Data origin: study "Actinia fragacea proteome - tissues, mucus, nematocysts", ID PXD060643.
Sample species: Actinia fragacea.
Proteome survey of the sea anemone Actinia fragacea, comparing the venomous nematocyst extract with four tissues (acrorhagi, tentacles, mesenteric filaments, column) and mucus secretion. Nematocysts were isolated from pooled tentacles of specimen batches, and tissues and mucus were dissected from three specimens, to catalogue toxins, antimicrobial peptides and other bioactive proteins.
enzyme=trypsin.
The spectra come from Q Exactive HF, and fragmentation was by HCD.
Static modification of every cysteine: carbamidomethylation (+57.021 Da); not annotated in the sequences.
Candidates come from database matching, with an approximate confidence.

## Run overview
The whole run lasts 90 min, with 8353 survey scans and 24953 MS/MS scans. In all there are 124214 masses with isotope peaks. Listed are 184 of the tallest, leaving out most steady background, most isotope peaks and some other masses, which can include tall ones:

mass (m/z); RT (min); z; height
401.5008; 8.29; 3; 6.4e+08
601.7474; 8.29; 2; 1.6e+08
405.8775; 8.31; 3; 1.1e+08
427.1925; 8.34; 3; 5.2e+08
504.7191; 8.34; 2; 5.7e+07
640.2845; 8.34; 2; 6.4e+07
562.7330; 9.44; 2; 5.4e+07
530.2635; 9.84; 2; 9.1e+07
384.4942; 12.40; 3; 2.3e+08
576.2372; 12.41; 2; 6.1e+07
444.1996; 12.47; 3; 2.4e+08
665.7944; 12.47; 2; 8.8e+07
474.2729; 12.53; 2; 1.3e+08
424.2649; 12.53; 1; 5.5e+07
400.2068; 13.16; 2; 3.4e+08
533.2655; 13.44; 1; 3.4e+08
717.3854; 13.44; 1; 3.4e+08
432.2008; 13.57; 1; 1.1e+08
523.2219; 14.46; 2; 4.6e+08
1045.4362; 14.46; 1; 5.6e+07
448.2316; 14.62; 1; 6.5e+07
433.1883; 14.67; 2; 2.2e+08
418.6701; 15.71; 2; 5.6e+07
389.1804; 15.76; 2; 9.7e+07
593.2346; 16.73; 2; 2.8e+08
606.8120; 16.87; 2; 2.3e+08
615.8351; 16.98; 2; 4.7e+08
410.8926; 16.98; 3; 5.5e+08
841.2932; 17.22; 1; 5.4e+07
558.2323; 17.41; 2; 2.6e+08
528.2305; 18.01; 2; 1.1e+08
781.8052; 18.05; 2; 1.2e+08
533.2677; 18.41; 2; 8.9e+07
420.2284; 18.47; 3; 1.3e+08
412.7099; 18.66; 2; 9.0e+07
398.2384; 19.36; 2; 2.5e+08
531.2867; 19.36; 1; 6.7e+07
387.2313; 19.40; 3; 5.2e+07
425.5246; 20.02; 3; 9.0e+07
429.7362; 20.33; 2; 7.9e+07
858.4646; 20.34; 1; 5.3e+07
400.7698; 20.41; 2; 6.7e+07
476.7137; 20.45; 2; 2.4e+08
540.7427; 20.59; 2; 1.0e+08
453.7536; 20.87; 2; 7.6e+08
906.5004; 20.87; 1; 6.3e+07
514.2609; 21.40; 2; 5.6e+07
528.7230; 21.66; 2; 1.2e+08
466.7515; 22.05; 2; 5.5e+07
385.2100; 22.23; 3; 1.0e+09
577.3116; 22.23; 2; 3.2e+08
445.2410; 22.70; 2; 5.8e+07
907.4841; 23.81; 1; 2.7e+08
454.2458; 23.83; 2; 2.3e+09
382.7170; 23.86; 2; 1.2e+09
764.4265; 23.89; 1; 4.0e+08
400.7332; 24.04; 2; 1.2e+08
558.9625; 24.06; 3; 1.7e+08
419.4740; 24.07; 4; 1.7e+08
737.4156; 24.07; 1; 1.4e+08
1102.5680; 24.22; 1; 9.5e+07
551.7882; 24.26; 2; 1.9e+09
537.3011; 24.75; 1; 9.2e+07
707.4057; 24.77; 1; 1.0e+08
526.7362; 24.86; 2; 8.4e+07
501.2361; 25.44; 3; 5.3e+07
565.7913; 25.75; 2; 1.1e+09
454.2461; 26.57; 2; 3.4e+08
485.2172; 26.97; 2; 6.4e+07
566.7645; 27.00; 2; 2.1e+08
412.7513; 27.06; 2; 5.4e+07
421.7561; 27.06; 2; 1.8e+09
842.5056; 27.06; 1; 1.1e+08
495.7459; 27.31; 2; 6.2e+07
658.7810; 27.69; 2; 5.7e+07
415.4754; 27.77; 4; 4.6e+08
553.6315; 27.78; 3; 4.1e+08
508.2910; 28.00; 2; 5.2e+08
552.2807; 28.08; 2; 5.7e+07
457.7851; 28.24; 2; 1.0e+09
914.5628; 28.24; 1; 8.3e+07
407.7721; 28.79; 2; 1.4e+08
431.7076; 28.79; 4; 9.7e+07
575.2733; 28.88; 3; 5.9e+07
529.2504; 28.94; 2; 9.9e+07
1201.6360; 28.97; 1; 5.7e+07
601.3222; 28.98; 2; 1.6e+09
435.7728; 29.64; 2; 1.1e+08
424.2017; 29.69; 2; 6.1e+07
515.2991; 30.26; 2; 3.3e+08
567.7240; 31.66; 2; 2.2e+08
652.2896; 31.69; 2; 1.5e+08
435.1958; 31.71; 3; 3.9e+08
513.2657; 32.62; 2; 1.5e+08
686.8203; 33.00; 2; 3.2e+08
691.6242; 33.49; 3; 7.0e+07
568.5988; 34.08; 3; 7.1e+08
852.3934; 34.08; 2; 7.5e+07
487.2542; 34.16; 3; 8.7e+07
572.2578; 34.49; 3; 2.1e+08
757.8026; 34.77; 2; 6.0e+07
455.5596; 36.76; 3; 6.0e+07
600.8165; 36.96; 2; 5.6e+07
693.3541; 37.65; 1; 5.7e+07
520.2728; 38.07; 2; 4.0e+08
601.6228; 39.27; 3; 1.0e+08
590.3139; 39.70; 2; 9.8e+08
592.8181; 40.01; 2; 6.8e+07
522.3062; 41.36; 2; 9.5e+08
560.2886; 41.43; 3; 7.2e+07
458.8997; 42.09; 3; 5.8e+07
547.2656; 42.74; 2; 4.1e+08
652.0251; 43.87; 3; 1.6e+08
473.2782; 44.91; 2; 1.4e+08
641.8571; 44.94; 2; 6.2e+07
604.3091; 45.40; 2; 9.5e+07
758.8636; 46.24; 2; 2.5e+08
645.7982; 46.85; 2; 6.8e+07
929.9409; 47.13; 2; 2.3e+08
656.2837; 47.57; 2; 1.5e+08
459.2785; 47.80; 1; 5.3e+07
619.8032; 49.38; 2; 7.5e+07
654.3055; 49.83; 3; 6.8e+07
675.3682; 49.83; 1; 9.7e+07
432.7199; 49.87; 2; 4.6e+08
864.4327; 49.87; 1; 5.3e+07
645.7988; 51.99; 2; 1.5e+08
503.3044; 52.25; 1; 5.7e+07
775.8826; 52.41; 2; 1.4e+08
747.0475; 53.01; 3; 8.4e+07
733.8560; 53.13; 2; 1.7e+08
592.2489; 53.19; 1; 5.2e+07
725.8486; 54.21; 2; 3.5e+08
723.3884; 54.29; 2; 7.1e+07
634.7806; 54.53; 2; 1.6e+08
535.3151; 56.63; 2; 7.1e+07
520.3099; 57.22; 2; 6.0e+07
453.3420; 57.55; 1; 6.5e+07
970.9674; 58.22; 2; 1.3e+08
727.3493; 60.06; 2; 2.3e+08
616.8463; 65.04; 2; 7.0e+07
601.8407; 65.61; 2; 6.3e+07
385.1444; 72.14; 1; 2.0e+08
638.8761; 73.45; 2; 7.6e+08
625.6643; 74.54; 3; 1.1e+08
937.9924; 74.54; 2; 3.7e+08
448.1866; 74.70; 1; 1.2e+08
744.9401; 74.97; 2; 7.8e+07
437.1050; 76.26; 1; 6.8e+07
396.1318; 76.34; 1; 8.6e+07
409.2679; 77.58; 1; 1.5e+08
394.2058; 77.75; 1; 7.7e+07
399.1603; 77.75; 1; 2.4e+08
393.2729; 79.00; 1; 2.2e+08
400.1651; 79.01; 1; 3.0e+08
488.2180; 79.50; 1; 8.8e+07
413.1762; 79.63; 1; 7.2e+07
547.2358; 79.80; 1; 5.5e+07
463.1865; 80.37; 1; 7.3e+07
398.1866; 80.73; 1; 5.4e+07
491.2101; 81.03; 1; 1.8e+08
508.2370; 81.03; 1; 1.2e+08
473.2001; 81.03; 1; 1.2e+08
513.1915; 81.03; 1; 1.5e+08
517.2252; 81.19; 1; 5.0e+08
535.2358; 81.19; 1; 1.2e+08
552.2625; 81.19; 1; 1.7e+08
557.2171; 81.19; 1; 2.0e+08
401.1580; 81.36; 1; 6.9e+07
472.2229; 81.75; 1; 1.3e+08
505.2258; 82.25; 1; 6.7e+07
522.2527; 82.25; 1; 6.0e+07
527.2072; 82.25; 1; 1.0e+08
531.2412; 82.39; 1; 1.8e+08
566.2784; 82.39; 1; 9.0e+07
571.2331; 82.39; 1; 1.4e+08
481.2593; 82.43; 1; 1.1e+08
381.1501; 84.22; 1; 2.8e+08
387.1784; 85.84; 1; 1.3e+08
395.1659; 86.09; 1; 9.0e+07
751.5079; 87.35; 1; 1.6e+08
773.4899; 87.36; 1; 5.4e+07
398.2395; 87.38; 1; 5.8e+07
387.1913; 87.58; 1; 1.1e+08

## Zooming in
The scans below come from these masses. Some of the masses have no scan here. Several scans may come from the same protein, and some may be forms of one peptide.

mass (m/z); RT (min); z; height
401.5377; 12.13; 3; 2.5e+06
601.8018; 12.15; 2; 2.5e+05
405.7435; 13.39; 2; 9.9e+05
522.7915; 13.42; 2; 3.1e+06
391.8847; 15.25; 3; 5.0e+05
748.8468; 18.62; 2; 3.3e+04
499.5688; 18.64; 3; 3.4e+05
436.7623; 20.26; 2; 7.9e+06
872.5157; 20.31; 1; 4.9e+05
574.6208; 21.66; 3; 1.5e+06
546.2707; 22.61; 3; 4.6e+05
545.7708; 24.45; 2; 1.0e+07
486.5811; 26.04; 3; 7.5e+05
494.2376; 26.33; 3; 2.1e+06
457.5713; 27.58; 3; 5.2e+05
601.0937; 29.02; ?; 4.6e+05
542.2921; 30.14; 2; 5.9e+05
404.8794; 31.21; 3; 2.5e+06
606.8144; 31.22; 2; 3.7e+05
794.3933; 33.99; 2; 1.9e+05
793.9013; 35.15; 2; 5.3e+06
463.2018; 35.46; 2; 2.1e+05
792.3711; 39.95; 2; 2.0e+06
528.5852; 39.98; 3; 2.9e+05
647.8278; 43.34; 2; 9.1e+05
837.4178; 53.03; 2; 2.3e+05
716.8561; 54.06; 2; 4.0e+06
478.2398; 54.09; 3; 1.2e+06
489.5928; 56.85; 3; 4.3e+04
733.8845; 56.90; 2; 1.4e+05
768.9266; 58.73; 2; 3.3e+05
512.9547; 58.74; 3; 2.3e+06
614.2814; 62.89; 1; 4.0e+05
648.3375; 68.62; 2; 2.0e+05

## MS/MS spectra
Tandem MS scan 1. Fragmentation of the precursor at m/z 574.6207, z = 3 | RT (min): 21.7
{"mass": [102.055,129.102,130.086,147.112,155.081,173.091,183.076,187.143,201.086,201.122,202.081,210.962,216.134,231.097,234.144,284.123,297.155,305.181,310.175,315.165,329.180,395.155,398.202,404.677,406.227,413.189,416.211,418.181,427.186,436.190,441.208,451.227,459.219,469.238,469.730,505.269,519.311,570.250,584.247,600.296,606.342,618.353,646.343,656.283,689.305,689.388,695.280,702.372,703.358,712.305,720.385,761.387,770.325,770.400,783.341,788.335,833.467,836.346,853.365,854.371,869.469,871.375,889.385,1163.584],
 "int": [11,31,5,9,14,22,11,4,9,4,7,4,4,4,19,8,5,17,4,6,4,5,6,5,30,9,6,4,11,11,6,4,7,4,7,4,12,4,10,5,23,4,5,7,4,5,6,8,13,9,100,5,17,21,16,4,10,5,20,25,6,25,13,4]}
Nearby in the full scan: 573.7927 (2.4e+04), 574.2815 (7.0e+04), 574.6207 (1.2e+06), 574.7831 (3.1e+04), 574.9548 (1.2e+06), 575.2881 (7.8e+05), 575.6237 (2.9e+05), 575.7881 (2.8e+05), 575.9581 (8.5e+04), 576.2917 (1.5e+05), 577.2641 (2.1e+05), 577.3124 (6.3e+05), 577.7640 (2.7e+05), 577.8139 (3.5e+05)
Assignment: EATEKDNTINSLTASK, 0.99
Source protein: Major antigen-like (LOC116302485, A0A6P8ILG1, Actinia tenebrosa)
Annotation:
* 102.055 = a1
* 129.102 = y1-H2O
* 130.086 = y1-NH3
* 147.112 = y1
* 173.091 = a2
* 183.076 = b2-H2O
* 201.086 = b2
* 201.122 = internal SL
* 202.081 = internal NS
* 216.134 = y2-H2O
* 231.097 = internal TE
* 234.144 = y2
* 284.123 = b3-H2O
* 297.155 = internal INS-H2O
* 305.181 = y3
* 315.165 = internal INS
* 329.180 = internal NTI
* 406.227 = y4
* 416.211 = internal TINS
* 436.190 = b8-H2O^2
* 459.219 = internal KDNT
* 519.311 = y5
* 606.342 = y6
* 646.343 = y12^2
* 656.283 = b6-H2O
* 702.372 = y7-H2O
* 703.358 = y7-NH3
* 720.385 = y7
* 761.387 = y14^2
* 770.325 = b7-H2O
* 788.335 = b7
* 833.467 = y8
* 871.375 = b8-H2O
* 889.385 = b8
* 1163.584 = y11
Further peaks fit a co-eluting peptide: SSAKPEIGVAAQNCYK [z=3] - y2 310.175, y4 584.247, b6 600.296, y5 712.305, b8 770.400, y6 783.341, b9 869.469

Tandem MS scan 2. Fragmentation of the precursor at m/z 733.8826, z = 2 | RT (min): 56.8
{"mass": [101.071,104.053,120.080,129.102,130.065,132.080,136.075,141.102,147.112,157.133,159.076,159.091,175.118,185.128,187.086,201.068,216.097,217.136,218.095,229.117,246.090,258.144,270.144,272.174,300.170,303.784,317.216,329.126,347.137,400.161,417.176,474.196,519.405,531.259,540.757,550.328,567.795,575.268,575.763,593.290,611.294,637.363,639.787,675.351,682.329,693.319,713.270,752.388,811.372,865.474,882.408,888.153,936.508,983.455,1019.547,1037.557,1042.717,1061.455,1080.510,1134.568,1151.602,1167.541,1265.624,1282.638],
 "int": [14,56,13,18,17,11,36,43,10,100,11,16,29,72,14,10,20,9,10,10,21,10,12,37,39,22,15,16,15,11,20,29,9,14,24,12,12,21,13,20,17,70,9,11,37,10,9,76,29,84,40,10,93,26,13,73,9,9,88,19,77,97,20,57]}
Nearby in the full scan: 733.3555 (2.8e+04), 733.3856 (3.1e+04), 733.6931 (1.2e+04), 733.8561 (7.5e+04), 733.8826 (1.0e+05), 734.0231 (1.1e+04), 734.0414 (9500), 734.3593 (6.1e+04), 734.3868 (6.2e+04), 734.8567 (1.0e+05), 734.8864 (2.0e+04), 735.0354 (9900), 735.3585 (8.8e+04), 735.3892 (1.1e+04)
Assignment: AIMNTALDSYVIR, 0.99
Source protein: Propionyl-CoA carboxylase alpha chain, mitochondrial (LOC116286391, A0A6P8GWY6, Actinia tenebrosa)
Annotation:
* 104.053 = imm. M
* 136.075 = imm. Y
* 157.133 = a2
* 175.118 = y1
* 185.128 = b2
* 216.097 = internal NT
* 218.095 = internal MN-CO
* 229.117 = internal LD
* 246.090 = internal MN
* 329.126 = internal MNT-H2O
* 347.137 = internal MNT
* 531.259 = b5
* 550.328 = y4
* 567.795 = y10-NH3^2
* 637.363 = y5
* 752.388 = y6
* 865.474 = y7
* 936.508 = y8
* 1019.547 = y9-H2O
* 1037.557 = y9
* 1080.510 = b10
* 1134.568 = y10-NH3
* 1151.602 = y10
* 1265.624 = y11-NH3
* 1282.638 = y11

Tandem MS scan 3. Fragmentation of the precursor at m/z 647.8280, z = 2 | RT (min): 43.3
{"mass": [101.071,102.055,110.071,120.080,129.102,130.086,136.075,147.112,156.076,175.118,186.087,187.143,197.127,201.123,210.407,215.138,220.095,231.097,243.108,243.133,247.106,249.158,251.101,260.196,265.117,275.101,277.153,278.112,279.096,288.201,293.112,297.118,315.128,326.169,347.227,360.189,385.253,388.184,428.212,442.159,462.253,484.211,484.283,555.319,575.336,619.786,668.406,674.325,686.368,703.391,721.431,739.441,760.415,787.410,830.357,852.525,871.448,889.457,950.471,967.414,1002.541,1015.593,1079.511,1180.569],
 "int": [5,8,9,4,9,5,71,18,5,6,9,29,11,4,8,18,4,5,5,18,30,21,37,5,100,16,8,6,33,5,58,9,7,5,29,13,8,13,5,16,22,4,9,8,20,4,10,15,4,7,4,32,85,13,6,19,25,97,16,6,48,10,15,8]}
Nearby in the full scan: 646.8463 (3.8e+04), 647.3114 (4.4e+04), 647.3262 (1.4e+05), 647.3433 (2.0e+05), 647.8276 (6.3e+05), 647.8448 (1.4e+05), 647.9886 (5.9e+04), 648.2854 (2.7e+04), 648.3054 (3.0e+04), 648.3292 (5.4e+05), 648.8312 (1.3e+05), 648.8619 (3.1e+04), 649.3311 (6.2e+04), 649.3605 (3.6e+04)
Assignment: EYIEGQLDSLK, 0.99
Source protein: Major antigen-like (LOC116302485, A0A6P8ILG1, Actinia tenebrosa)
Annotation:
* 101.071 = imm. Q
* 102.055 = a1
* 129.102 = y1-H2O
* 130.086 = y1-NH3
* 136.075 = imm. Y
* 147.112 = y1
* 186.087 = internal GQ
* 201.123 = internal SL
* 215.138 = internal IE-CO
* 243.133 = internal IE
* 249.158 = internal YI-CO
* 260.196 = y2
* 265.117 = a2
* 275.101 = b2-H2O
* 277.153 = internal YI
* 293.112 = b2
* 297.118 = internal EGQ-H2O
* 315.128 = internal EGQ
* 347.227 = y3
* 388.184 = b3-H2O
* 428.212 = internal IEGQ
* 462.253 = y4
* 575.336 = y5
* 686.368 = y6-NH3
* 703.391 = y6
* 760.415 = y7
* 871.448 = y8-H2O
* 889.457 = y8
* 1002.541 = y9

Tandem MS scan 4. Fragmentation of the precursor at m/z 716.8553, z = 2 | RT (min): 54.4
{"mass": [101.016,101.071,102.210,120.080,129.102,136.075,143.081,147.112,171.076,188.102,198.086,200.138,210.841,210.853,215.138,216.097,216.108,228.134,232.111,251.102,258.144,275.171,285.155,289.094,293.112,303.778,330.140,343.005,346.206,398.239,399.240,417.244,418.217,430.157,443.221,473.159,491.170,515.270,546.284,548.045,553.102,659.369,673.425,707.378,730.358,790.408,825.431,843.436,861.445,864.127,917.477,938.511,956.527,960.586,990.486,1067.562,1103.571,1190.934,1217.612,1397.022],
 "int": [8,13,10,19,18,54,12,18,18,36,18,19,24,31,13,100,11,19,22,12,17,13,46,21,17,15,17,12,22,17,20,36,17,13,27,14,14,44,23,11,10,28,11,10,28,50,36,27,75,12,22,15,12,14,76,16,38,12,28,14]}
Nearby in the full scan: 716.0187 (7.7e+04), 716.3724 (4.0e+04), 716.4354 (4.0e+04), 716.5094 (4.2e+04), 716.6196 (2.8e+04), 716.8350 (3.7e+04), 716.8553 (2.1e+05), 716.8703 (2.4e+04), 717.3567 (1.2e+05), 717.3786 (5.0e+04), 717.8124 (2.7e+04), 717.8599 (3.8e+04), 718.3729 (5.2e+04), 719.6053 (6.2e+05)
Assignment: NTNLEAMLEAAQK, 0.99
Source protein: Major antigen-like (LOC116302485, A0A6P8ILG1, Actinia tenebrosa)
Annotation:
* 101.071 = imm. Q
* 129.102 = y1-H2O
* 143.081 = internal AA
* 147.112 = y1
* 188.102 = a2
* 198.086 = b2-H2O
* 200.138 = internal NL-CO
* 216.097 = b2
* 228.134 = internal NL
* 258.144 = y2-NH3
* 275.171 = y2
* 330.140 = b3
* 346.206 = y3
* 417.244 = y4
* 443.221 = b4
* 546.284 = y5
* 659.369 = y6
* 790.408 = y7
* 843.436 = y8-H2O
* 861.445 = y8
* 990.486 = y9
* 1103.571 = y10
* 1217.612 = y11

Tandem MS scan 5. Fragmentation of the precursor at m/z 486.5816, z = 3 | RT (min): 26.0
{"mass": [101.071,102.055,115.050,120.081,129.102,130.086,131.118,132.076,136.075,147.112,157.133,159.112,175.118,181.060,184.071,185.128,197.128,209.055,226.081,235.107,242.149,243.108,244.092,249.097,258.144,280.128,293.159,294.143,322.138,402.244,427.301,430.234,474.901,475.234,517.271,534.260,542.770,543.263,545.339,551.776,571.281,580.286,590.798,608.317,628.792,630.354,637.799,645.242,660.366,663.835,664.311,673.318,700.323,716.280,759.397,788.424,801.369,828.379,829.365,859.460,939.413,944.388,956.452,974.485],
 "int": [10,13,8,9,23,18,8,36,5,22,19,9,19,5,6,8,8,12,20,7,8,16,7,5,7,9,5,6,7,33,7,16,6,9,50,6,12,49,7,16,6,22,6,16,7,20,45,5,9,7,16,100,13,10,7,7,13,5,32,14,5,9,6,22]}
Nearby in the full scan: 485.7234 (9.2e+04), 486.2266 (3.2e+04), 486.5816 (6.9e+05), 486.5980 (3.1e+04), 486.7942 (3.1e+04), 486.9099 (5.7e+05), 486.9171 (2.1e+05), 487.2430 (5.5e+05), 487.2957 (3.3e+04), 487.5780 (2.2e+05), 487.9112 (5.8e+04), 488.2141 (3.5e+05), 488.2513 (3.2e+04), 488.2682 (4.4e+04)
Assignment: NQLQDAQDRLEK, 0.99
Source protein: Major antigen-like (LOC116302485, A0A6P8ILG1, Actinia tenebrosa)
Annotation:
* 101.071 = imm. Q
* 102.055 = imm. E
* 129.102 = y1-H2O
* 130.086 = y1-NH3
* 147.112 = y1
* 226.081 = b2-NH3
* 243.108 = b2
* 258.144 = y2-H2O
* 430.234 = y7^2
* 542.770 = y9-H2O^2
* 543.263 = y9-NH3^2
* 545.339 = y4
* 551.776 = y9^2
* 608.317 = y10^2
* 660.366 = y5
* 663.835 = y11-NH3^2
* 788.424 = y6
* 859.460 = y7
* 974.485 = y8

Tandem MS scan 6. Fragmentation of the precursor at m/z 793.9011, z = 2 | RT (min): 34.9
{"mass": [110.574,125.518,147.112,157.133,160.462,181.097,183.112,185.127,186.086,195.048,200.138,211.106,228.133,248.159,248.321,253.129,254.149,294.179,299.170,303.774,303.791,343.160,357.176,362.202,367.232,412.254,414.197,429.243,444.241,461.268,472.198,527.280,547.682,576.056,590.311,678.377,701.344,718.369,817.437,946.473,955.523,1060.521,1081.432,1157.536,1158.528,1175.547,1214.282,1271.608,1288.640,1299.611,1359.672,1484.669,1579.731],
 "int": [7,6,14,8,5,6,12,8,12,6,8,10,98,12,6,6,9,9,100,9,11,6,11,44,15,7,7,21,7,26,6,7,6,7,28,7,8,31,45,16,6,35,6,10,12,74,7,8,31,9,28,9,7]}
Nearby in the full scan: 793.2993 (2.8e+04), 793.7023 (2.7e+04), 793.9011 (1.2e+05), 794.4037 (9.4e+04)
Assignment: INALDNEVQEVNTK, 0.99
Source protein: Major antigen-like (LOC116302485, A0A6P8ILG1, Actinia tenebrosa)
Annotation:
* 147.112 = y1
* 157.133 = internal AL-CO
* 185.127 = internal AL
* 186.086 = internal NA
* 200.138 = a2
* 211.106 = b2-NH3
* 228.133 = b2
* 248.159 = y2
* 299.170 = b3
* 343.160 = internal LDN
* 357.176 = internal EVQ
* 362.202 = y3
* 412.254 = b4
* 414.197 = internal NALD
* 444.241 = y4-NH3
* 461.268 = y4
* 472.198 = internal LDNE
* 527.280 = b5
* 590.311 = y5
* 701.344 = y6-NH3
* 718.369 = y6
* 817.437 = y7
* 946.473 = y8
* 1060.521 = y9
* 1157.536 = y10-H2O
* 1158.528 = y10-NH3
* 1175.547 = y10
* 1271.608 = y11-NH3
* 1288.640 = y11
* 1359.672 = y12

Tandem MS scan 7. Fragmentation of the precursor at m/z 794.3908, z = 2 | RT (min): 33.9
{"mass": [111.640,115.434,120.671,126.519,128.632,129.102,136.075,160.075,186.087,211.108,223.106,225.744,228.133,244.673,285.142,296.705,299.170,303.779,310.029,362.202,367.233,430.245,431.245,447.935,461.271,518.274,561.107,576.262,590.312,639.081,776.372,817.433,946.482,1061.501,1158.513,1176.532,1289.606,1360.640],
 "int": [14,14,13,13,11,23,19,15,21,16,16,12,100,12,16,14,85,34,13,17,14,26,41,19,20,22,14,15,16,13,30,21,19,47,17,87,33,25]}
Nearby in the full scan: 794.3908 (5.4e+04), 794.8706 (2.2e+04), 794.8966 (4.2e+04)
Against scan 6, this peptide measures about 0.98 Da heavier. Recurring here: that scan's b2, b3, y3, y4, y5, y7 and y8. Shifted by that mass: scan 6's y9 to 1061.501, y10 to 1176.532, y11 to 1289.606, y12 to 1360.640.
Assignment: INALDN(deam)EVQEVNTK, 0.99
Source protein: Major antigen-like (LOC116302485, A0A6P8ILG1, Actinia tenebrosa)
Annotation:
* 129.102 = y1-H2O
* 186.087 = internal NA
* 211.108 = b2-NH3
* 228.133 = b2
* 299.170 = b3
* 362.202 = y3
* 461.271 = y4
* 590.312 = y5
* 817.433 = y7
* 946.482 = y8
* 1061.501 = y9
* 1158.513 = y10-H2O
* 1176.532 = y10
* 1289.606 = y11
* 1360.640 = y12

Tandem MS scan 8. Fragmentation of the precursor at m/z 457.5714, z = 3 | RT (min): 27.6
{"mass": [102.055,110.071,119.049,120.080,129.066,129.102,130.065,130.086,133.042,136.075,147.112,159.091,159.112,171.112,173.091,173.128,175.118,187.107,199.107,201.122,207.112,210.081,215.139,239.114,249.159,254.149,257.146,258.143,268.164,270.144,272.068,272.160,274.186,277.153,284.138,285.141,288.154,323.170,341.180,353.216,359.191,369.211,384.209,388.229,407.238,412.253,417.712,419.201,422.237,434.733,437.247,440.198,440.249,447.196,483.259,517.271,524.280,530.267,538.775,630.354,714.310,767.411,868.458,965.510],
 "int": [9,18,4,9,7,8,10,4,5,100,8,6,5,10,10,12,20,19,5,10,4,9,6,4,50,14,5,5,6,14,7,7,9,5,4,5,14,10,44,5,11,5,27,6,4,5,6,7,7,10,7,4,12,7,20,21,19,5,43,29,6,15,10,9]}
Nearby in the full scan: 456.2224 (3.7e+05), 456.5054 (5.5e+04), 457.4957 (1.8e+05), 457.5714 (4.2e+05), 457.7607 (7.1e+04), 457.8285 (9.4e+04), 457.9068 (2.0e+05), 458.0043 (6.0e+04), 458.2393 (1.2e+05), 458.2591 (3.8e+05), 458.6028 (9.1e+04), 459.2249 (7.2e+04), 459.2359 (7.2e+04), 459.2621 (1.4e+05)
Assignment: YIEPTHLENVR, 0.99
Source protein: Propionyl-CoA carboxylase alpha chain, mitochondrial (LOC116286391, A0A6P8GWY6, Actinia tenebrosa)
Annotation:
* 102.055 = imm. E
* 110.071 = imm. H
* 136.075 = imm. Y
* 171.112 = internal PT-CO
* 175.118 = y1
* 199.107 = internal PT
* 239.114 = internal TH
* 249.159 = a2
* 274.186 = y2
* 277.153 = b2
* 384.209 = y6^2
* 388.229 = y3
* 434.733 = y7^2
* 483.259 = y8^2
* 517.271 = y4
* 538.775 = y9-H2O^2
* 630.354 = y5
* 767.411 = y6
* 868.458 = y7
* 965.510 = y8

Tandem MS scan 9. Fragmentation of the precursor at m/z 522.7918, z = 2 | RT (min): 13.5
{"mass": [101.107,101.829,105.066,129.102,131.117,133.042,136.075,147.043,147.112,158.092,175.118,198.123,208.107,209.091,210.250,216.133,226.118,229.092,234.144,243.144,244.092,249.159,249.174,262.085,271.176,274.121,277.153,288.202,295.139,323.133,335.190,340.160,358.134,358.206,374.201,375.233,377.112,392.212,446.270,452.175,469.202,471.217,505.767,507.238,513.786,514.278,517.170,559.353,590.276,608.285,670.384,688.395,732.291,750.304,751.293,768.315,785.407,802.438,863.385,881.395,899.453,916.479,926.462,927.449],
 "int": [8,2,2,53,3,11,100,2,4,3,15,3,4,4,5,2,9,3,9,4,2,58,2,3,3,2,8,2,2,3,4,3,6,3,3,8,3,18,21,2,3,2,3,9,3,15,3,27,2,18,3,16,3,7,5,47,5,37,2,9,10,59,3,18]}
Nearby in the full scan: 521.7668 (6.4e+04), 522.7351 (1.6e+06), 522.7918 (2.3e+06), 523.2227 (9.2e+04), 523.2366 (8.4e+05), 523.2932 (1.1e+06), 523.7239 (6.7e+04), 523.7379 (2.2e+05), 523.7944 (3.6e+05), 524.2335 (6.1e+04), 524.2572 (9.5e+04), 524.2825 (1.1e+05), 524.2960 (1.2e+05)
Assignment: KNNEIASLR, 0.99
Source protein: Major antigen-like (LOC116302485, A0A6P8ILG1, Actinia tenebrosa)
Annotation:
* 101.107 = a1
* 158.092 = y1-NH3
* 175.118 = y1
* 226.118 = b2-NH3
* 243.144 = b2
* 271.176 = y2-NH3
* 288.202 = y2
* 340.160 = b3-NH3
* 358.134 = internal NNE
* 358.206 = y3-NH3
* 375.233 = y3
* 446.270 = y4
* 469.202 = b4-NH3
* 471.217 = internal NNEI
* 513.786 = precursor-H2O^2
* 514.278 = precursor-NH3^2
* 559.353 = y5
* 670.384 = y6-H2O
* 688.395 = y6
* 785.407 = y7-NH3
* 802.438 = y7
* 899.453 = y8-NH3
* 916.479 = y8

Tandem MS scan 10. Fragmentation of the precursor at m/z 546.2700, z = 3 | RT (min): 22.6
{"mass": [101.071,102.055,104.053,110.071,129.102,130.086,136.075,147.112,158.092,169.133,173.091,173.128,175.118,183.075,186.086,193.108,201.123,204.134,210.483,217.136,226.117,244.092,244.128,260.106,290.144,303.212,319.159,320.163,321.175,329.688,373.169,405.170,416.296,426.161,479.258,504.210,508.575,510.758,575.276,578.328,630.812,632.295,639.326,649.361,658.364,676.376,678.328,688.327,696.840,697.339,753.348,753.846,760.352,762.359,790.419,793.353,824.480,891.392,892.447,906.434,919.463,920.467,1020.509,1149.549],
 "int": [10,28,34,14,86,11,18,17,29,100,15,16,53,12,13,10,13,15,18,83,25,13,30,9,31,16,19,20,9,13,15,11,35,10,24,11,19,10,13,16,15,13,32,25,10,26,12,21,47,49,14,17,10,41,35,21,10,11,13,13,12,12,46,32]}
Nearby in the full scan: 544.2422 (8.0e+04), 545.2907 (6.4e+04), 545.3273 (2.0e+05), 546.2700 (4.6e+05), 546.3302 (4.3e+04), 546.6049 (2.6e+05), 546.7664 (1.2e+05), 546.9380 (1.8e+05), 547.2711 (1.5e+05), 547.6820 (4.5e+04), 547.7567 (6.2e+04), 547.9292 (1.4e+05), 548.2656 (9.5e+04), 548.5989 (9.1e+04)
Assignment: LMDKETENEMLKR, 0.99
Source protein: Major antigen-like (LOC116302485, A0A6P8ILG1, Actinia tenebrosa)
Annotation:
* 102.055 = imm. E
* 104.053 = imm. M
* 158.092 = y1-NH3
* 175.118 = y1
* 217.136 = a2
* 244.092 = internal EN
* 244.128 = internal DK
* 303.212 = y2
* 329.688 = y5-H2O^2
* 373.169 = internal DKE
* 416.296 = y3
* 504.210 = internal MDKE
* 508.575 = y12^3
* 510.758 = y8^2
* 575.276 = y9^2
* 630.812 = y10-NH3^2
* 639.326 = y10^2
* 658.364 = y5-H2O
* 676.376 = y5
* 688.327 = y11-NH3^2
* 696.840 = y11^2
* 697.339 = y11^2+i
* 753.348 = y12-H2O^2
* 753.846 = y12-NH3^2
* 762.359 = y12^2
* 790.419 = y6
* 919.463 = y7
* 920.467 = y7+i
* 1020.509 = y8
* 1149.549 = y9

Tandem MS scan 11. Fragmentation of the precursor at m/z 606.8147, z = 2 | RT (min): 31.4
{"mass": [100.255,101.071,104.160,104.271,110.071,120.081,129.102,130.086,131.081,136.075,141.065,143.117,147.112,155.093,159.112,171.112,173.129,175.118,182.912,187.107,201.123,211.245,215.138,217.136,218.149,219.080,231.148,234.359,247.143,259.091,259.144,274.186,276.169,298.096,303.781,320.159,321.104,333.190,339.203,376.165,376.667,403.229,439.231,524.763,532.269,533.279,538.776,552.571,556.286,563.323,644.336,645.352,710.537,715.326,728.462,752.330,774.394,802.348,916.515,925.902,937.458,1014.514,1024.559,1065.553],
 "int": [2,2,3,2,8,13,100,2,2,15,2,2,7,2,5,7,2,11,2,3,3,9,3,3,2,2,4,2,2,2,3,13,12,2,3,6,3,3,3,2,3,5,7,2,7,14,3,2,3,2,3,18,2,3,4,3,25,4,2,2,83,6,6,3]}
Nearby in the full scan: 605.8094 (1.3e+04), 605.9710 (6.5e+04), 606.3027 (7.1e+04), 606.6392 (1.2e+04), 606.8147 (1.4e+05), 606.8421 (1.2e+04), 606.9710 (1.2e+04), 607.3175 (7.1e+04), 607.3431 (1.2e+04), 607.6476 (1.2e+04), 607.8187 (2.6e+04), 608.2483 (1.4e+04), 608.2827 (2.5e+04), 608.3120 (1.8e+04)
Assignment: FKYEIEEVR, 0.99
Source protein: Major antigen-like (LOC116302485, A0A6P8ILG1, Actinia tenebrosa)
Annotation:
* 120.081 = imm. F
* 136.075 = imm. Y
* 175.118 = y1
* 259.091 = internal EE
* 259.144 = b2-NH3
* 274.186 = y2
* 276.169 = b2
* 403.229 = y3
* 439.231 = b3
* 524.763 = y8-NH3^2
* 532.269 = y4
* 533.279 = y8^2
* 645.352 = y5
* 774.394 = y6
* 937.458 = y7
* 1065.553 = y8

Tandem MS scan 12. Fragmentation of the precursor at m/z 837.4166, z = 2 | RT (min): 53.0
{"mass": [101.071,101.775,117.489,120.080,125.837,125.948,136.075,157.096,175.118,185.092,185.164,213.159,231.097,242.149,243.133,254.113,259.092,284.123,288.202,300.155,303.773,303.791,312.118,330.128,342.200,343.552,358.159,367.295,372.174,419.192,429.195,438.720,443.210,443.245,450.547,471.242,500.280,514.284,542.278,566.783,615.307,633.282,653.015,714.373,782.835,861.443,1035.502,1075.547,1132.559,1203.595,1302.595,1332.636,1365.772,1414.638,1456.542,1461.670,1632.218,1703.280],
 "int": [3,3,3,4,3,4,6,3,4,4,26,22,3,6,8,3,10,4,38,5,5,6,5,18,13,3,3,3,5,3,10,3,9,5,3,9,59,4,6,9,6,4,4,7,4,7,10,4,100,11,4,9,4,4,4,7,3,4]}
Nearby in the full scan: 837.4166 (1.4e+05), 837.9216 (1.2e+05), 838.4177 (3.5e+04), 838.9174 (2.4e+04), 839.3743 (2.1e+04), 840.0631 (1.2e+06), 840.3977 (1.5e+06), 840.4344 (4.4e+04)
Assignment: VIEEAPSSFVDPDLR, 0.99
Source protein: Propionyl-CoA carboxylase alpha chain, mitochondrial (LOC116286391, A0A6P8GWY6, Actinia tenebrosa)
Annotation:
* 120.080 = imm. F
* 157.096 = internal PS-CO
* 175.118 = y1
* 185.092 = internal PS
* 185.164 = a2
* 213.159 = b2
* 231.097 = internal EE-CO
* 243.133 = internal IE
* 259.092 = internal EE
* 288.202 = y2
* 312.118 = internal EEA-H2O
* 330.128 = internal EEA
* 342.200 = b3
* 372.174 = internal IEE
* 419.192 = internal PSSF
* 443.210 = internal IEEA
* 443.245 = a4
* 471.242 = b4
* 500.280 = y4
* 514.284 = a5
* 542.278 = b5
* 566.783 = y10^2
* 615.307 = y5
* 633.282 = internal PSSFVD
* 714.373 = y6
* 861.443 = y7
* 1035.502 = y9
* 1132.559 = y10
* 1203.595 = y11
* 1332.636 = y12
* 1461.670 = y13

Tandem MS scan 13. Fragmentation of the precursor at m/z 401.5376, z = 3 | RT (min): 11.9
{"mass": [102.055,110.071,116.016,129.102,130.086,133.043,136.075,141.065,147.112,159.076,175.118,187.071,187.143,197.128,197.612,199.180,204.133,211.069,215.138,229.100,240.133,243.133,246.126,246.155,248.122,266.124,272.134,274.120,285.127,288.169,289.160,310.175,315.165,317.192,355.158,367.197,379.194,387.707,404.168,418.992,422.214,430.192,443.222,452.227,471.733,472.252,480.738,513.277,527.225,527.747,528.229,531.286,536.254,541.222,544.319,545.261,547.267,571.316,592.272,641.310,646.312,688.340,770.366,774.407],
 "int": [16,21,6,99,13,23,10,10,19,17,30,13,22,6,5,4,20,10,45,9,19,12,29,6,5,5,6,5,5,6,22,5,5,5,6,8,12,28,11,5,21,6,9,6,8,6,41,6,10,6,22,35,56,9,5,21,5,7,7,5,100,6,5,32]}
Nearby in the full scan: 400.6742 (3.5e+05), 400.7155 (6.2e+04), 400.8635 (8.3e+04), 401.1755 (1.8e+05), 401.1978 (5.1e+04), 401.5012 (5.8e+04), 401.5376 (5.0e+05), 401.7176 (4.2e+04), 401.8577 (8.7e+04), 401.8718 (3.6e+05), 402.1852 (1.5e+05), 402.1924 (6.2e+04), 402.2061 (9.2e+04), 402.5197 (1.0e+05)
Assignment: LEGEKDEINR, 0.99
Source protein: Major antigen-like (LOC116302485, A0A6P8ILG1, Actinia tenebrosa)
Annotation:
* 102.055 = imm. E
* 159.076 = internal EG-CO
* 175.118 = y1
* 187.071 = internal EG
* 215.138 = a2
* 243.133 = b2
* 272.134 = y2-NH3
* 289.160 = y2
* 315.165 = internal GEK
* 379.194 = y6-NH3^2
* 387.707 = y6^2
* 430.192 = internal GEKD
* 443.222 = y7-H2O^2
* 452.227 = y7^2
* 471.733 = y8-H2O^2
* 480.738 = y8^2
* 513.277 = y4-H2O
* 531.286 = y4
* 536.254 = y9-H2O^2
* 545.261 = y9^2
* 646.312 = y5
* 774.407 = y6

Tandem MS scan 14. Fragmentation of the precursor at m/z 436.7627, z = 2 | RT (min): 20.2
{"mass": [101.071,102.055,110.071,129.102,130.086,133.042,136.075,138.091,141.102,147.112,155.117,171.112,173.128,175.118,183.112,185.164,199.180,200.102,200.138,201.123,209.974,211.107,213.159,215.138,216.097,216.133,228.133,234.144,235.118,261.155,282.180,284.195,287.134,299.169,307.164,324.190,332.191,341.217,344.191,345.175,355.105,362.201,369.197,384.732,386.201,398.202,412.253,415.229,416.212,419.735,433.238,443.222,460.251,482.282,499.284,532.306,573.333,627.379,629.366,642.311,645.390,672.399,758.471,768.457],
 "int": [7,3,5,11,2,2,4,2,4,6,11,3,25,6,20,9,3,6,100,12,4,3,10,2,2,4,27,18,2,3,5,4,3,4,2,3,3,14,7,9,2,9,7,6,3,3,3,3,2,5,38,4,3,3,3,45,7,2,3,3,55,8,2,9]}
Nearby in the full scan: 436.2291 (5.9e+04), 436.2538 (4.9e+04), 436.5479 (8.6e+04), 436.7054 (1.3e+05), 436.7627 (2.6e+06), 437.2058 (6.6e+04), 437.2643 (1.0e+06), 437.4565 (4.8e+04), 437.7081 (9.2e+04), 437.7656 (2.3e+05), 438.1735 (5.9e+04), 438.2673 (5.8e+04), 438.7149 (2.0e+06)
Assignment: NLLVAQSK, 0.99
Source protein: Major antigen-like (LOC116302485, A0A6P8ILG1, Actinia tenebrosa)
Annotation:
* 101.071 = imm. Q
* 129.102 = y1-H2O
* 130.086 = y1-NH3
* 147.112 = y1
* 171.112 = internal VA
* 185.164 = internal LV-CO
* 200.102 = internal AQ
* 200.138 = a2
* 211.107 = b2-NH3
* 213.159 = internal LV
* 216.097 = internal QS
* 216.133 = y2-H2O
* 228.133 = b2
* 234.144 = y2
* 284.195 = internal LVA
* 287.134 = internal AQS
* 299.169 = internal VAQ
* 324.190 = b3-NH3
* 341.217 = b3
* 344.191 = y3-H2O
* 345.175 = y3-NH3
* 362.201 = y3
* 386.201 = internal VAQS
* 412.253 = internal LVAQ
* 415.229 = y4-H2O
* 416.212 = y4-NH3
* 433.238 = y4
* 532.306 = y5
* 627.379 = y6-H2O
* 645.390 = y6
* 758.471 = y7

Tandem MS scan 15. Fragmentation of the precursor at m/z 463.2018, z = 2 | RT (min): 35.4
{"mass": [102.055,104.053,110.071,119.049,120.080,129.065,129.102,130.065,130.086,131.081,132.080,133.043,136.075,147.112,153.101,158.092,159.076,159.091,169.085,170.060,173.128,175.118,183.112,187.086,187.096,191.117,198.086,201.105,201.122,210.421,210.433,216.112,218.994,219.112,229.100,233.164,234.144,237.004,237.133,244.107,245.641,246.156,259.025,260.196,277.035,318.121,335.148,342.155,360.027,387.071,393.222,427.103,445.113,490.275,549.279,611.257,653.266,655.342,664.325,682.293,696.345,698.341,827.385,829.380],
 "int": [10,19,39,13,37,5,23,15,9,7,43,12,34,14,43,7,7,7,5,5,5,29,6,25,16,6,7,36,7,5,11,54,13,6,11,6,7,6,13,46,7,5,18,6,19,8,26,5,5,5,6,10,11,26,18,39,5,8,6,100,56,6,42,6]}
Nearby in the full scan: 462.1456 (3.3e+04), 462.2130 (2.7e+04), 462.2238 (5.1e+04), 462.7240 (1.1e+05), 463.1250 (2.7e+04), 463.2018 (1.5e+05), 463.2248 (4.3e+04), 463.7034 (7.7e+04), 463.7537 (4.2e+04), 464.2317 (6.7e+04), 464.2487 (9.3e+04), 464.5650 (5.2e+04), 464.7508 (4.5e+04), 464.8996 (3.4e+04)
Assignment: GWAFECR, 0.90
Source protein: Propionyl-CoA carboxylase alpha chain, mitochondrial (LOC116286391, A0A6P8GWY6, Actinia tenebrosa)
Annotation:
* 102.055 = imm. E
* 120.080 = imm. F
* 133.043 = imm. C(cam)
* 158.092 = y1-NH3
* 159.091 = imm. W
* 175.118 = y1
* 216.112 = a2
* 244.107 = b2
* 318.121 = y2-NH3
* 335.148 = y2
* 611.257 = y4
* 682.293 = y5

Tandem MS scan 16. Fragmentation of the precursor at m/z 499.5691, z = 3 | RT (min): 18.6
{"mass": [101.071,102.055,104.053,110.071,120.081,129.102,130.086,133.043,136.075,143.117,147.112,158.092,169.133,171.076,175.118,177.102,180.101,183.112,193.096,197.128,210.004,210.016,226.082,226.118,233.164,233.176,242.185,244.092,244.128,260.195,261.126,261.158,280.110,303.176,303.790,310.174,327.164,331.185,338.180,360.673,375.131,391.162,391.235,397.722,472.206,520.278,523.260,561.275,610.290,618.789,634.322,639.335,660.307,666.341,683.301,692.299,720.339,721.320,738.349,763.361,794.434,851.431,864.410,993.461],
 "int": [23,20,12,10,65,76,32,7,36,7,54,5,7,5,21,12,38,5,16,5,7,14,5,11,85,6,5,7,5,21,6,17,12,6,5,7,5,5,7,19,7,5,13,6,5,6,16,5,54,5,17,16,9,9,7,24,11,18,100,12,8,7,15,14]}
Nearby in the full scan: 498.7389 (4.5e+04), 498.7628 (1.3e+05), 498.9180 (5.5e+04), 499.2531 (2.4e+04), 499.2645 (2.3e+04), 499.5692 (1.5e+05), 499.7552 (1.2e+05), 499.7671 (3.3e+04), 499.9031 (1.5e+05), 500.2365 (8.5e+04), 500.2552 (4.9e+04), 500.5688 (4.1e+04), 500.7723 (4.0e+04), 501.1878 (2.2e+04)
Assignment: LM(ox)DKETENEMLK, 0.99
Source protein: Major antigen-like (LOC116302485, A0A6P8ILG1, Actinia tenebrosa)
Annotation:
* 102.055 = imm. E
* 104.053 = imm. M
* 129.102 = y1-H2O
* 130.086 = y1-NH3
* 147.112 = y1
* 197.128 = b2-CH4SO
* 242.185 = y2-H2O
* 260.195 = y2
* 261.126 = b2
* 375.131 = internal NEM
* 391.162 = internal M(ox)DK
* 391.235 = y3
* 520.278 = y4
* 561.275 = y9^2
* 618.789 = y10^2
* 634.322 = y5
* 683.301 = y11-H2O^2
* 763.361 = y6
* 864.410 = y7

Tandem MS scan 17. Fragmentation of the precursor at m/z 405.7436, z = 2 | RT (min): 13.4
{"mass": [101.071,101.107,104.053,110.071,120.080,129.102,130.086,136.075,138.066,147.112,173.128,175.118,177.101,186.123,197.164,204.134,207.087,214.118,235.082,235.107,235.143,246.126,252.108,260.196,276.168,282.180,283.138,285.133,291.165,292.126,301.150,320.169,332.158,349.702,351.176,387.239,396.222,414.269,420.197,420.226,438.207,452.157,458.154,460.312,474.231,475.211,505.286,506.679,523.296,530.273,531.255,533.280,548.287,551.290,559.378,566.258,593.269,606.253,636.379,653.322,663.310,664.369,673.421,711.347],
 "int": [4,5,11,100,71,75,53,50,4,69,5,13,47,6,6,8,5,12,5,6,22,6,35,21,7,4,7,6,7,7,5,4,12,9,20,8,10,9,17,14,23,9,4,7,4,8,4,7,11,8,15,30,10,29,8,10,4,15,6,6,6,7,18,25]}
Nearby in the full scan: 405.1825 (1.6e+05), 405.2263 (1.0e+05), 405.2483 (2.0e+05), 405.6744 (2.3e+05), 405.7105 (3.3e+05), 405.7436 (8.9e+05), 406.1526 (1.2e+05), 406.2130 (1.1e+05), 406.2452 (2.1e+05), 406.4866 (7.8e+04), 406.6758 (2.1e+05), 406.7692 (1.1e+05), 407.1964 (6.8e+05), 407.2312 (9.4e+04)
Assignment: HNVSLLK, 0.99
Source protein: Propionyl-CoA carboxylase alpha chain, mitochondrial (LOC116286391, A0A6P8GWY6, Actinia tenebrosa)
Annotation:
* 101.107 = imm. K
* 110.071 = imm. H
* 129.102 = y1-H2O
* 130.086 = y1-NH3
* 147.112 = y1
* 186.123 = internal NV-CO
* 214.118 = internal NV
* 235.082 = b2-NH3
* 252.108 = b2
* 260.196 = y2
* 283.138 = internal NVS-H2O
* 301.150 = internal NVS
* 351.176 = b3
* 420.197 = b4-H2O
* 438.207 = b4
* 460.312 = y4
* 523.296 = a5
* 533.280 = b5-H2O
* 551.290 = b5
* 559.378 = y5
* 636.379 = a6
* 664.369 = b6
* 673.421 = y6

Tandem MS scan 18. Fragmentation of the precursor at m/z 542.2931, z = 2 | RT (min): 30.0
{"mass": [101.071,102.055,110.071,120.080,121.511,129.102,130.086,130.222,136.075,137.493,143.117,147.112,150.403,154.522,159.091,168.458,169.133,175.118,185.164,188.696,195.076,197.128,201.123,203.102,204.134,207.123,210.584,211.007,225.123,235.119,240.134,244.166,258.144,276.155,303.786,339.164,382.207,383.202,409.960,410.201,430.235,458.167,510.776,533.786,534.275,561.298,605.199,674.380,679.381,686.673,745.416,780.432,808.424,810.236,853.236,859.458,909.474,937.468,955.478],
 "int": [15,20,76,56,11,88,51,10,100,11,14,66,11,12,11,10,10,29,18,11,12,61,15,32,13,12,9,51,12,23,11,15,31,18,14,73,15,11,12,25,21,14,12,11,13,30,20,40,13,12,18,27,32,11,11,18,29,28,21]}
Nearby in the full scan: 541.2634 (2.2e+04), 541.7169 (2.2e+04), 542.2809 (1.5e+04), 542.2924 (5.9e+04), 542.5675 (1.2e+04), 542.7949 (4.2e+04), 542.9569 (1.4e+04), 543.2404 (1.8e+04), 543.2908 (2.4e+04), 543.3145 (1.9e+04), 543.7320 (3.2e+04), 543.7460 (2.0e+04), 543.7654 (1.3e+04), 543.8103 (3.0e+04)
Assignment: (pyro)-QLNALREEK, 0.99
Source protein: Major antigen-like (LOC116302485, A0A6P8ILG1, Actinia tenebrosa)
Annotation:
* 101.071 = imm. Q
* 102.055 = imm. E
* 129.102 = y1-H2O
* 130.086 = y1-NH3
* 147.112 = y1
* 197.128 = a2
* 225.123 = b2
* 258.144 = y2-H2O
* 276.155 = y2
* 339.164 = b3
* 382.207 = a4
* 410.201 = b4
* 430.235 = y7^2
* 561.298 = y4
* 674.380 = y5
* 679.381 = b6
* 745.416 = y6
* 780.432 = a7
* 808.424 = b7
* 859.458 = y7
* 909.474 = a8
* 937.468 = b8

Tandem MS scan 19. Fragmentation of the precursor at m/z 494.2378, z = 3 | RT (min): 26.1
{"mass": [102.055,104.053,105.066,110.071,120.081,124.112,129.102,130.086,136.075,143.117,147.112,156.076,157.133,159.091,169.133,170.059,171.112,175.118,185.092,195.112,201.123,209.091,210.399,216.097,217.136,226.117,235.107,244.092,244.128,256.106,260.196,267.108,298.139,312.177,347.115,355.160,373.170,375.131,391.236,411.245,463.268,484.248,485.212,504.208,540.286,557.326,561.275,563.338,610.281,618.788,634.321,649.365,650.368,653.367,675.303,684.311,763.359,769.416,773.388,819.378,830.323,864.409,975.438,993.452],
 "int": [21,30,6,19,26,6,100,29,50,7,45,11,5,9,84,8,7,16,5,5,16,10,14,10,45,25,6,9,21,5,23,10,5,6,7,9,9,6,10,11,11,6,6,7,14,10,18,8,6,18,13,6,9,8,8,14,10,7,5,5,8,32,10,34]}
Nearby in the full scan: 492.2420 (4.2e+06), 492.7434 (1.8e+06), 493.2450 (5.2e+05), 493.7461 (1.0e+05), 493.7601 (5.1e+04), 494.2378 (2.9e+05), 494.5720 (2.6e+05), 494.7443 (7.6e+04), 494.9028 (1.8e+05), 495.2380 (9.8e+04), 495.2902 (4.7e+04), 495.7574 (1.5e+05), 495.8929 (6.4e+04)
Against scan 16, the neutral mass is about 15.99 Da lighter. Recurring here: scan 16's y1, y2, y3, y5, y6, y7, y9^2 and y10^2.
Assignment: LMDKETENEMLK, 0.99
Source protein: Major antigen-like (LOC116302485, A0A6P8ILG1, Actinia tenebrosa)
Annotation:
* 102.055 = imm. E
* 104.053 = imm. M
* 129.102 = y1-H2O
* 130.086 = y1-NH3
* 147.112 = y1
* 217.136 = a2
* 260.196 = y2
* 355.160 = internal DKE-H2O
* 373.170 = internal DKE
* 375.131 = internal NEM
* 391.236 = y3
* 504.208 = internal MDKE
* 561.275 = y9^2
* 610.281 = y10-NH3^2
* 618.788 = y10^2
* 634.321 = y5
* 675.303 = y11-H2O^2
* 684.311 = y11^2
* 763.359 = y6
* 864.409 = y7
* 975.438 = y8-H2O
* 993.452 = y8
Further peaks fit a co-eluting peptide: HEAFETDLEVHR [z=3] - y1 175.118, b2 267.108, y2 312.177, y3 411.245, b4 485.212, y4 540.286, y5 653.367, b7 830.323

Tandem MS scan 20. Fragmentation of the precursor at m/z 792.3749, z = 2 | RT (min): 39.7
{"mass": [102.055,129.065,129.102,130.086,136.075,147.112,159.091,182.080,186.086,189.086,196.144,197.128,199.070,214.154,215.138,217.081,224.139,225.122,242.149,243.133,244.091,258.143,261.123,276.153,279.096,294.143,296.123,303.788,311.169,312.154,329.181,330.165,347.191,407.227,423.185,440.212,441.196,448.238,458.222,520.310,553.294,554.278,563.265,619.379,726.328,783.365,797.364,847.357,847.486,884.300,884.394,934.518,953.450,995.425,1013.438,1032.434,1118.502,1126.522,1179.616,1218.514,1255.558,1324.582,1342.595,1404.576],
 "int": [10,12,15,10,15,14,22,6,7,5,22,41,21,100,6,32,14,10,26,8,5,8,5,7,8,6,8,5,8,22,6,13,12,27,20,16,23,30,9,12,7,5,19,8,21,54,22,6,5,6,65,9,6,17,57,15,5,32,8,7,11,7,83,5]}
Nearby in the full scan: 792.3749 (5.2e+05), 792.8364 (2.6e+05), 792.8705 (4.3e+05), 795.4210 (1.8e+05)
Assignment: QISELESAYDTAEK, 0.99
Source protein: Major antigen-like (LOC116302485, A0A6P8ILG1, Actinia tenebrosa)
Annotation:
* 102.055 = imm. E
* 129.102 = y1-H2O
* 130.086 = y1-NH3
* 136.075 = imm. Y
* 147.112 = y1
* 189.086 = internal SE-CO
* 199.070 = internal SE-H2O
* 214.154 = a2
* 215.138 = internal EL-CO
* 217.081 = internal SE
* 224.139 = b2-H2O
* 225.122 = b2-NH3
* 242.149 = b2
* 243.133 = internal EL
* 258.143 = y2-H2O
* 276.153 = y2
* 279.096 = internal YD
* 311.169 = b3-H2O
* 312.154 = b3-NH3
* 329.181 = b3
* 330.165 = y3-NH3
* 347.191 = y3
* 440.212 = b4-H2O
* 441.196 = b4-NH3
* 448.238 = y4
* 458.222 = b4
* 553.294 = b5-H2O
* 554.278 = b5-NH3
* 563.265 = y5
* 726.328 = y6
* 783.365 = precursor-H2O^2
* 797.364 = y7
* 884.394 = y8
* 995.425 = y9-H2O
* 1013.438 = y9
* 1118.502 = b10-H2O
* 1126.522 = y10
* 1255.558 = y11
* 1324.582 = y12-H2O
* 1342.595 = y12

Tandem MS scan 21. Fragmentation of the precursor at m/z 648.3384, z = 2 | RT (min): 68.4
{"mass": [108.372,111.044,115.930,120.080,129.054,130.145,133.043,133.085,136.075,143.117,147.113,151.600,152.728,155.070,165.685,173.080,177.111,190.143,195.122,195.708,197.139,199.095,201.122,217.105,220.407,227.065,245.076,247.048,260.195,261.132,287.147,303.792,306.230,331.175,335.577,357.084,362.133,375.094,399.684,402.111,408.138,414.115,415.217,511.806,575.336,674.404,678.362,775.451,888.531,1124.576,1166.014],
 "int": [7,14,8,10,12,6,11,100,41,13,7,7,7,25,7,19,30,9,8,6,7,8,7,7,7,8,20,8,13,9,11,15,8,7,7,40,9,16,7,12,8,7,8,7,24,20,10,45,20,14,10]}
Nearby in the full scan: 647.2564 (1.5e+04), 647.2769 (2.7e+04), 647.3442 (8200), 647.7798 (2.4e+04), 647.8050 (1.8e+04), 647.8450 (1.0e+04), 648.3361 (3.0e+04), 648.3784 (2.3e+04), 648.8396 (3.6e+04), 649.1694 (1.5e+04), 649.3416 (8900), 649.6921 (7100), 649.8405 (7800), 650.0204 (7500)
Assignment: EDYLTVLSDLK, 0.99
Source protein: Major antigen-like (LOC116302485, A0A6P8ILG1, Actinia tenebrosa)
Annotation:
* 136.075 = imm. Y
* 147.113 = y1
* 227.065 = b2-H2O
* 245.076 = b2
* 260.195 = y2
* 408.138 = b3
* 415.217 = internal VLSD
* 575.336 = y5
* 674.404 = y6
* 775.451 = y7
* 888.531 = y8

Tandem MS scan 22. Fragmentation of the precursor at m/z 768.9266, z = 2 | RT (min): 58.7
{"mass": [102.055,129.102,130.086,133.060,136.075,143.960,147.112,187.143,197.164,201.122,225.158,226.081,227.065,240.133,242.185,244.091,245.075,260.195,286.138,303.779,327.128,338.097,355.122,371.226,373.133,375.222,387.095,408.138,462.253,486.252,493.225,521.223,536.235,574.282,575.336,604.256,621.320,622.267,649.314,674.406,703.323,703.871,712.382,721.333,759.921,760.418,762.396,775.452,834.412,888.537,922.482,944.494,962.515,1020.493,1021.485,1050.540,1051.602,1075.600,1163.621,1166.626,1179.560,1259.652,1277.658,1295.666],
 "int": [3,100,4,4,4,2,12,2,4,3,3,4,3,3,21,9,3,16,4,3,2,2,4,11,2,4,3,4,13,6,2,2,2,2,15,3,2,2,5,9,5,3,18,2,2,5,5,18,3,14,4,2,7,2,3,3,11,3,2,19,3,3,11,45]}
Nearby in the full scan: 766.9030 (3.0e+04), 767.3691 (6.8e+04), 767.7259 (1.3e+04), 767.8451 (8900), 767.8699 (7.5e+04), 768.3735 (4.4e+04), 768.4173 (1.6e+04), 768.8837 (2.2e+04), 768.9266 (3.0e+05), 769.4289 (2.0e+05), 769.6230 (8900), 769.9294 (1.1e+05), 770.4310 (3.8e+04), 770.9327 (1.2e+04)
Against scan 21, this peptide measures about 241.18 Da heavier. The peaks in common include scan 21's y1, y2, y5, y6, y7 and y8. Moved by the same mass: scan 21's b2 to 486.252 (b4 here), b3 to 649.314 (b5 here).
Assignment: LKEDYLTVLSDLK, 0.99
Source protein: Major antigen-like (LOC116302485, A0A6P8ILG1, Actinia tenebrosa)
Annotation:
* 102.055 = imm. E
* 129.102 = y1-H2O
* 130.086 = y1-NH3
* 136.075 = imm. Y
* 147.112 = y1
* 201.122 = internal TV
* 225.158 = b2-NH3
* 227.065 = internal ED-H2O
* 242.185 = b2
* 245.075 = internal ED
* 260.195 = y2
* 371.226 = b3
* 375.222 = y3
* 408.138 = internal EDY
* 462.253 = y4
* 486.252 = b4
* 493.225 = internal DYLT
* 521.223 = internal EDYL
* 536.235 = internal KEDY
* 575.336 = y5
* 621.320 = a5
* 649.314 = b5
* 674.406 = y6
* 703.871 = y12-NH3^2
* 712.382 = y12^2
* 759.921 = precursor-H2O^2
* 760.418 = precursor-NH3^2
* 762.396 = b6
* 775.452 = y7
* 888.537 = y8
* 944.494 = b8-H2O
* 962.515 = b8
* 1051.602 = y9
* 1075.600 = b9
* 1166.626 = y10
* 1259.652 = b11-H2O
* 1277.658 = b11
* 1295.666 = y11

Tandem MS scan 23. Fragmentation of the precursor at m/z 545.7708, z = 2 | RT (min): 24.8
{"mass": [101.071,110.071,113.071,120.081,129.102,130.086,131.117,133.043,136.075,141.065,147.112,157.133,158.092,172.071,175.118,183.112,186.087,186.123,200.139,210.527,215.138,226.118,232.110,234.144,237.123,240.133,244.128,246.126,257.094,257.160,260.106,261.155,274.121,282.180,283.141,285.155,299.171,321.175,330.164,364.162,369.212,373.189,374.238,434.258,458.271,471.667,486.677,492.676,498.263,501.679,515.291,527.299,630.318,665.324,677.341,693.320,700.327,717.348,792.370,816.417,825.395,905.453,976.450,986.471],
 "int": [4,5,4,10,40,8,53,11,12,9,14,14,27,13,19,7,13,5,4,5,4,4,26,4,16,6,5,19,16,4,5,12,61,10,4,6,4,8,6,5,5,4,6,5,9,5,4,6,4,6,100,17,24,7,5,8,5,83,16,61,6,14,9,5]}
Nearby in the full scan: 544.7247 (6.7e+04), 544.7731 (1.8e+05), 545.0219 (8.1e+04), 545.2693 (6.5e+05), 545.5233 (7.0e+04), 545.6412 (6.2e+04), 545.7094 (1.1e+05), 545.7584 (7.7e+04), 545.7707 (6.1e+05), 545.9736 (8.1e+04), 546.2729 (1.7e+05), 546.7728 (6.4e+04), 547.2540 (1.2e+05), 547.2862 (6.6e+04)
Assignment: NALDNELSSK, 0.90
Source protein: Major antigen-like (LOC116302485, A0A6P8ILG1, Actinia tenebrosa)
Annotation:
* 129.102 = y1-H2O
* 130.086 = y1-NH3
* 147.112 = y1
* 158.092 = a2
* 186.087 = b2
* 234.144 = y2
* 299.171 = b3
* 321.175 = y3
* 434.258 = y4
* 677.341 = y6
* 792.370 = y7
* 905.453 = y8

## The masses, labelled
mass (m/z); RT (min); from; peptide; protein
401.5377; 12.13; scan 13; LEGEKDEINR; Major antigen-like (A0A6P8ILG1)
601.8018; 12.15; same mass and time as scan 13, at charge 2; LEGEKDEINR; Major antigen-like (A0A6P8ILG1)
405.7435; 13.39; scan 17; HNVSLLK; Propionyl-CoA carboxylase alpha chain, mitochondrial (A0A6P8GWY6)
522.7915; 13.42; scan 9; KNNEIASLR; Major antigen-like (A0A6P8ILG1)
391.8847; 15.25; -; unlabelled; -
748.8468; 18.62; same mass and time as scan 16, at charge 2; LM(ox)DKETENEMLK; Major antigen-like (A0A6P8ILG1)
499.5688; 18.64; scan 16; LM(ox)DKETENEMLK; Major antigen-like (A0A6P8ILG1)
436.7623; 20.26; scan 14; NLLVAQSK; Major antigen-like (A0A6P8ILG1)
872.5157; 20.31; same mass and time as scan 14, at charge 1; NLLVAQSK; Major antigen-like (A0A6P8ILG1)
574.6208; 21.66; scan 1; EATEKDNTINSLTASK; Major antigen-like (A0A6P8ILG1)
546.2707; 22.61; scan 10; LMDKETENEMLKR; Major antigen-like (A0A6P8ILG1)
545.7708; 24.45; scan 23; NALDNELSSK; Major antigen-like (A0A6P8ILG1)
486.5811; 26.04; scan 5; NQLQDAQDRLEK; Major antigen-like (A0A6P8ILG1)
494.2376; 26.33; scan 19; LMDKETENEMLK; Major antigen-like (A0A6P8ILG1)
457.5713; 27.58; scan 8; YIEPTHLENVR; Propionyl-CoA carboxylase alpha chain, mitochondrial (A0A6P8GWY6)
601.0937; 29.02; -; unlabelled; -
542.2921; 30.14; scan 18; (pyro)-QLNALREEK; Major antigen-like (A0A6P8ILG1)
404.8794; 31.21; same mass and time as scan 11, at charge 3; FKYEIEEVR; Major antigen-like (A0A6P8ILG1)
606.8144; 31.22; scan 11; FKYEIEEVR; Major antigen-like (A0A6P8ILG1)
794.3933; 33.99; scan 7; INALDN(deam)EVQEVNTK; Major antigen-like (A0A6P8ILG1)
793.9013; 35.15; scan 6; INALDNEVQEVNTK; Major antigen-like (A0A6P8ILG1)
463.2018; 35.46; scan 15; GWAFECR; Propionyl-CoA carboxylase alpha chain, mitochondrial (A0A6P8GWY6)
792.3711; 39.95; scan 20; QISELESAYDTAEK; Major antigen-like (A0A6P8ILG1)
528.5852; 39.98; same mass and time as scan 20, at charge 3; QISELESAYDTAEK; Major antigen-like (A0A6P8ILG1)
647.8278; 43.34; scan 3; EYIEGQLDSLK; Major antigen-like (A0A6P8ILG1)
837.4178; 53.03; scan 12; VIEEAPSSFVDPDLR; Propionyl-CoA carboxylase alpha chain, mitochondrial (A0A6P8GWY6)
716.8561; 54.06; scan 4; NTNLEAMLEAAQK; Major antigen-like (A0A6P8ILG1)
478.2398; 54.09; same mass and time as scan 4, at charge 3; NTNLEAMLEAAQK; Major antigen-like (A0A6P8ILG1)
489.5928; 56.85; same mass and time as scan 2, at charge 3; AIMNTALDSYVIR; Propionyl-CoA carboxylase alpha chain, mitochondrial (A0A6P8GWY6)
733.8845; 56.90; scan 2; AIMNTALDSYVIR; Propionyl-CoA carboxylase alpha chain, mitochondrial (A0A6P8GWY6)
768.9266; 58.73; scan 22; LKEDYLTVLSDLK; Major antigen-like (A0A6P8ILG1)
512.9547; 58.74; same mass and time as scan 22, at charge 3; LKEDYLTVLSDLK; Major antigen-like (A0A6P8ILG1)
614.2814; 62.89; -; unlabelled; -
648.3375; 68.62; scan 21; EDYLTVLSDLK; Major antigen-like (A0A6P8ILG1)

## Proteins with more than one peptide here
- Scans 1, 3, 4, 5, 6, 7, 9, 10, 11, 13, 14, 16, 18, 19, 20, 21, 22 and 23: 16 peptides of Major antigen-like (LOC116302485, A0A6P8ILG1, Actinia tenebrosa). These scans cover residues 72-80, 129-141, 146-154, 516-528, 593-606, 655-668, 904-921, 1077-1086, 1121-1133, 1333-1344, 1369-1395 and 1481-1489 of its 2835 residues.
- Scans 2, 8, 12, 15 and 17: 5 peptides of Propionyl-CoA carboxylase alpha chain, mitochondrial (LOC116286391, A0A6P8GWY6, Actinia tenebrosa). These scans cover residues 283-297, 377-383, 404-414, 448-460 and 464-470 of its 718 residues.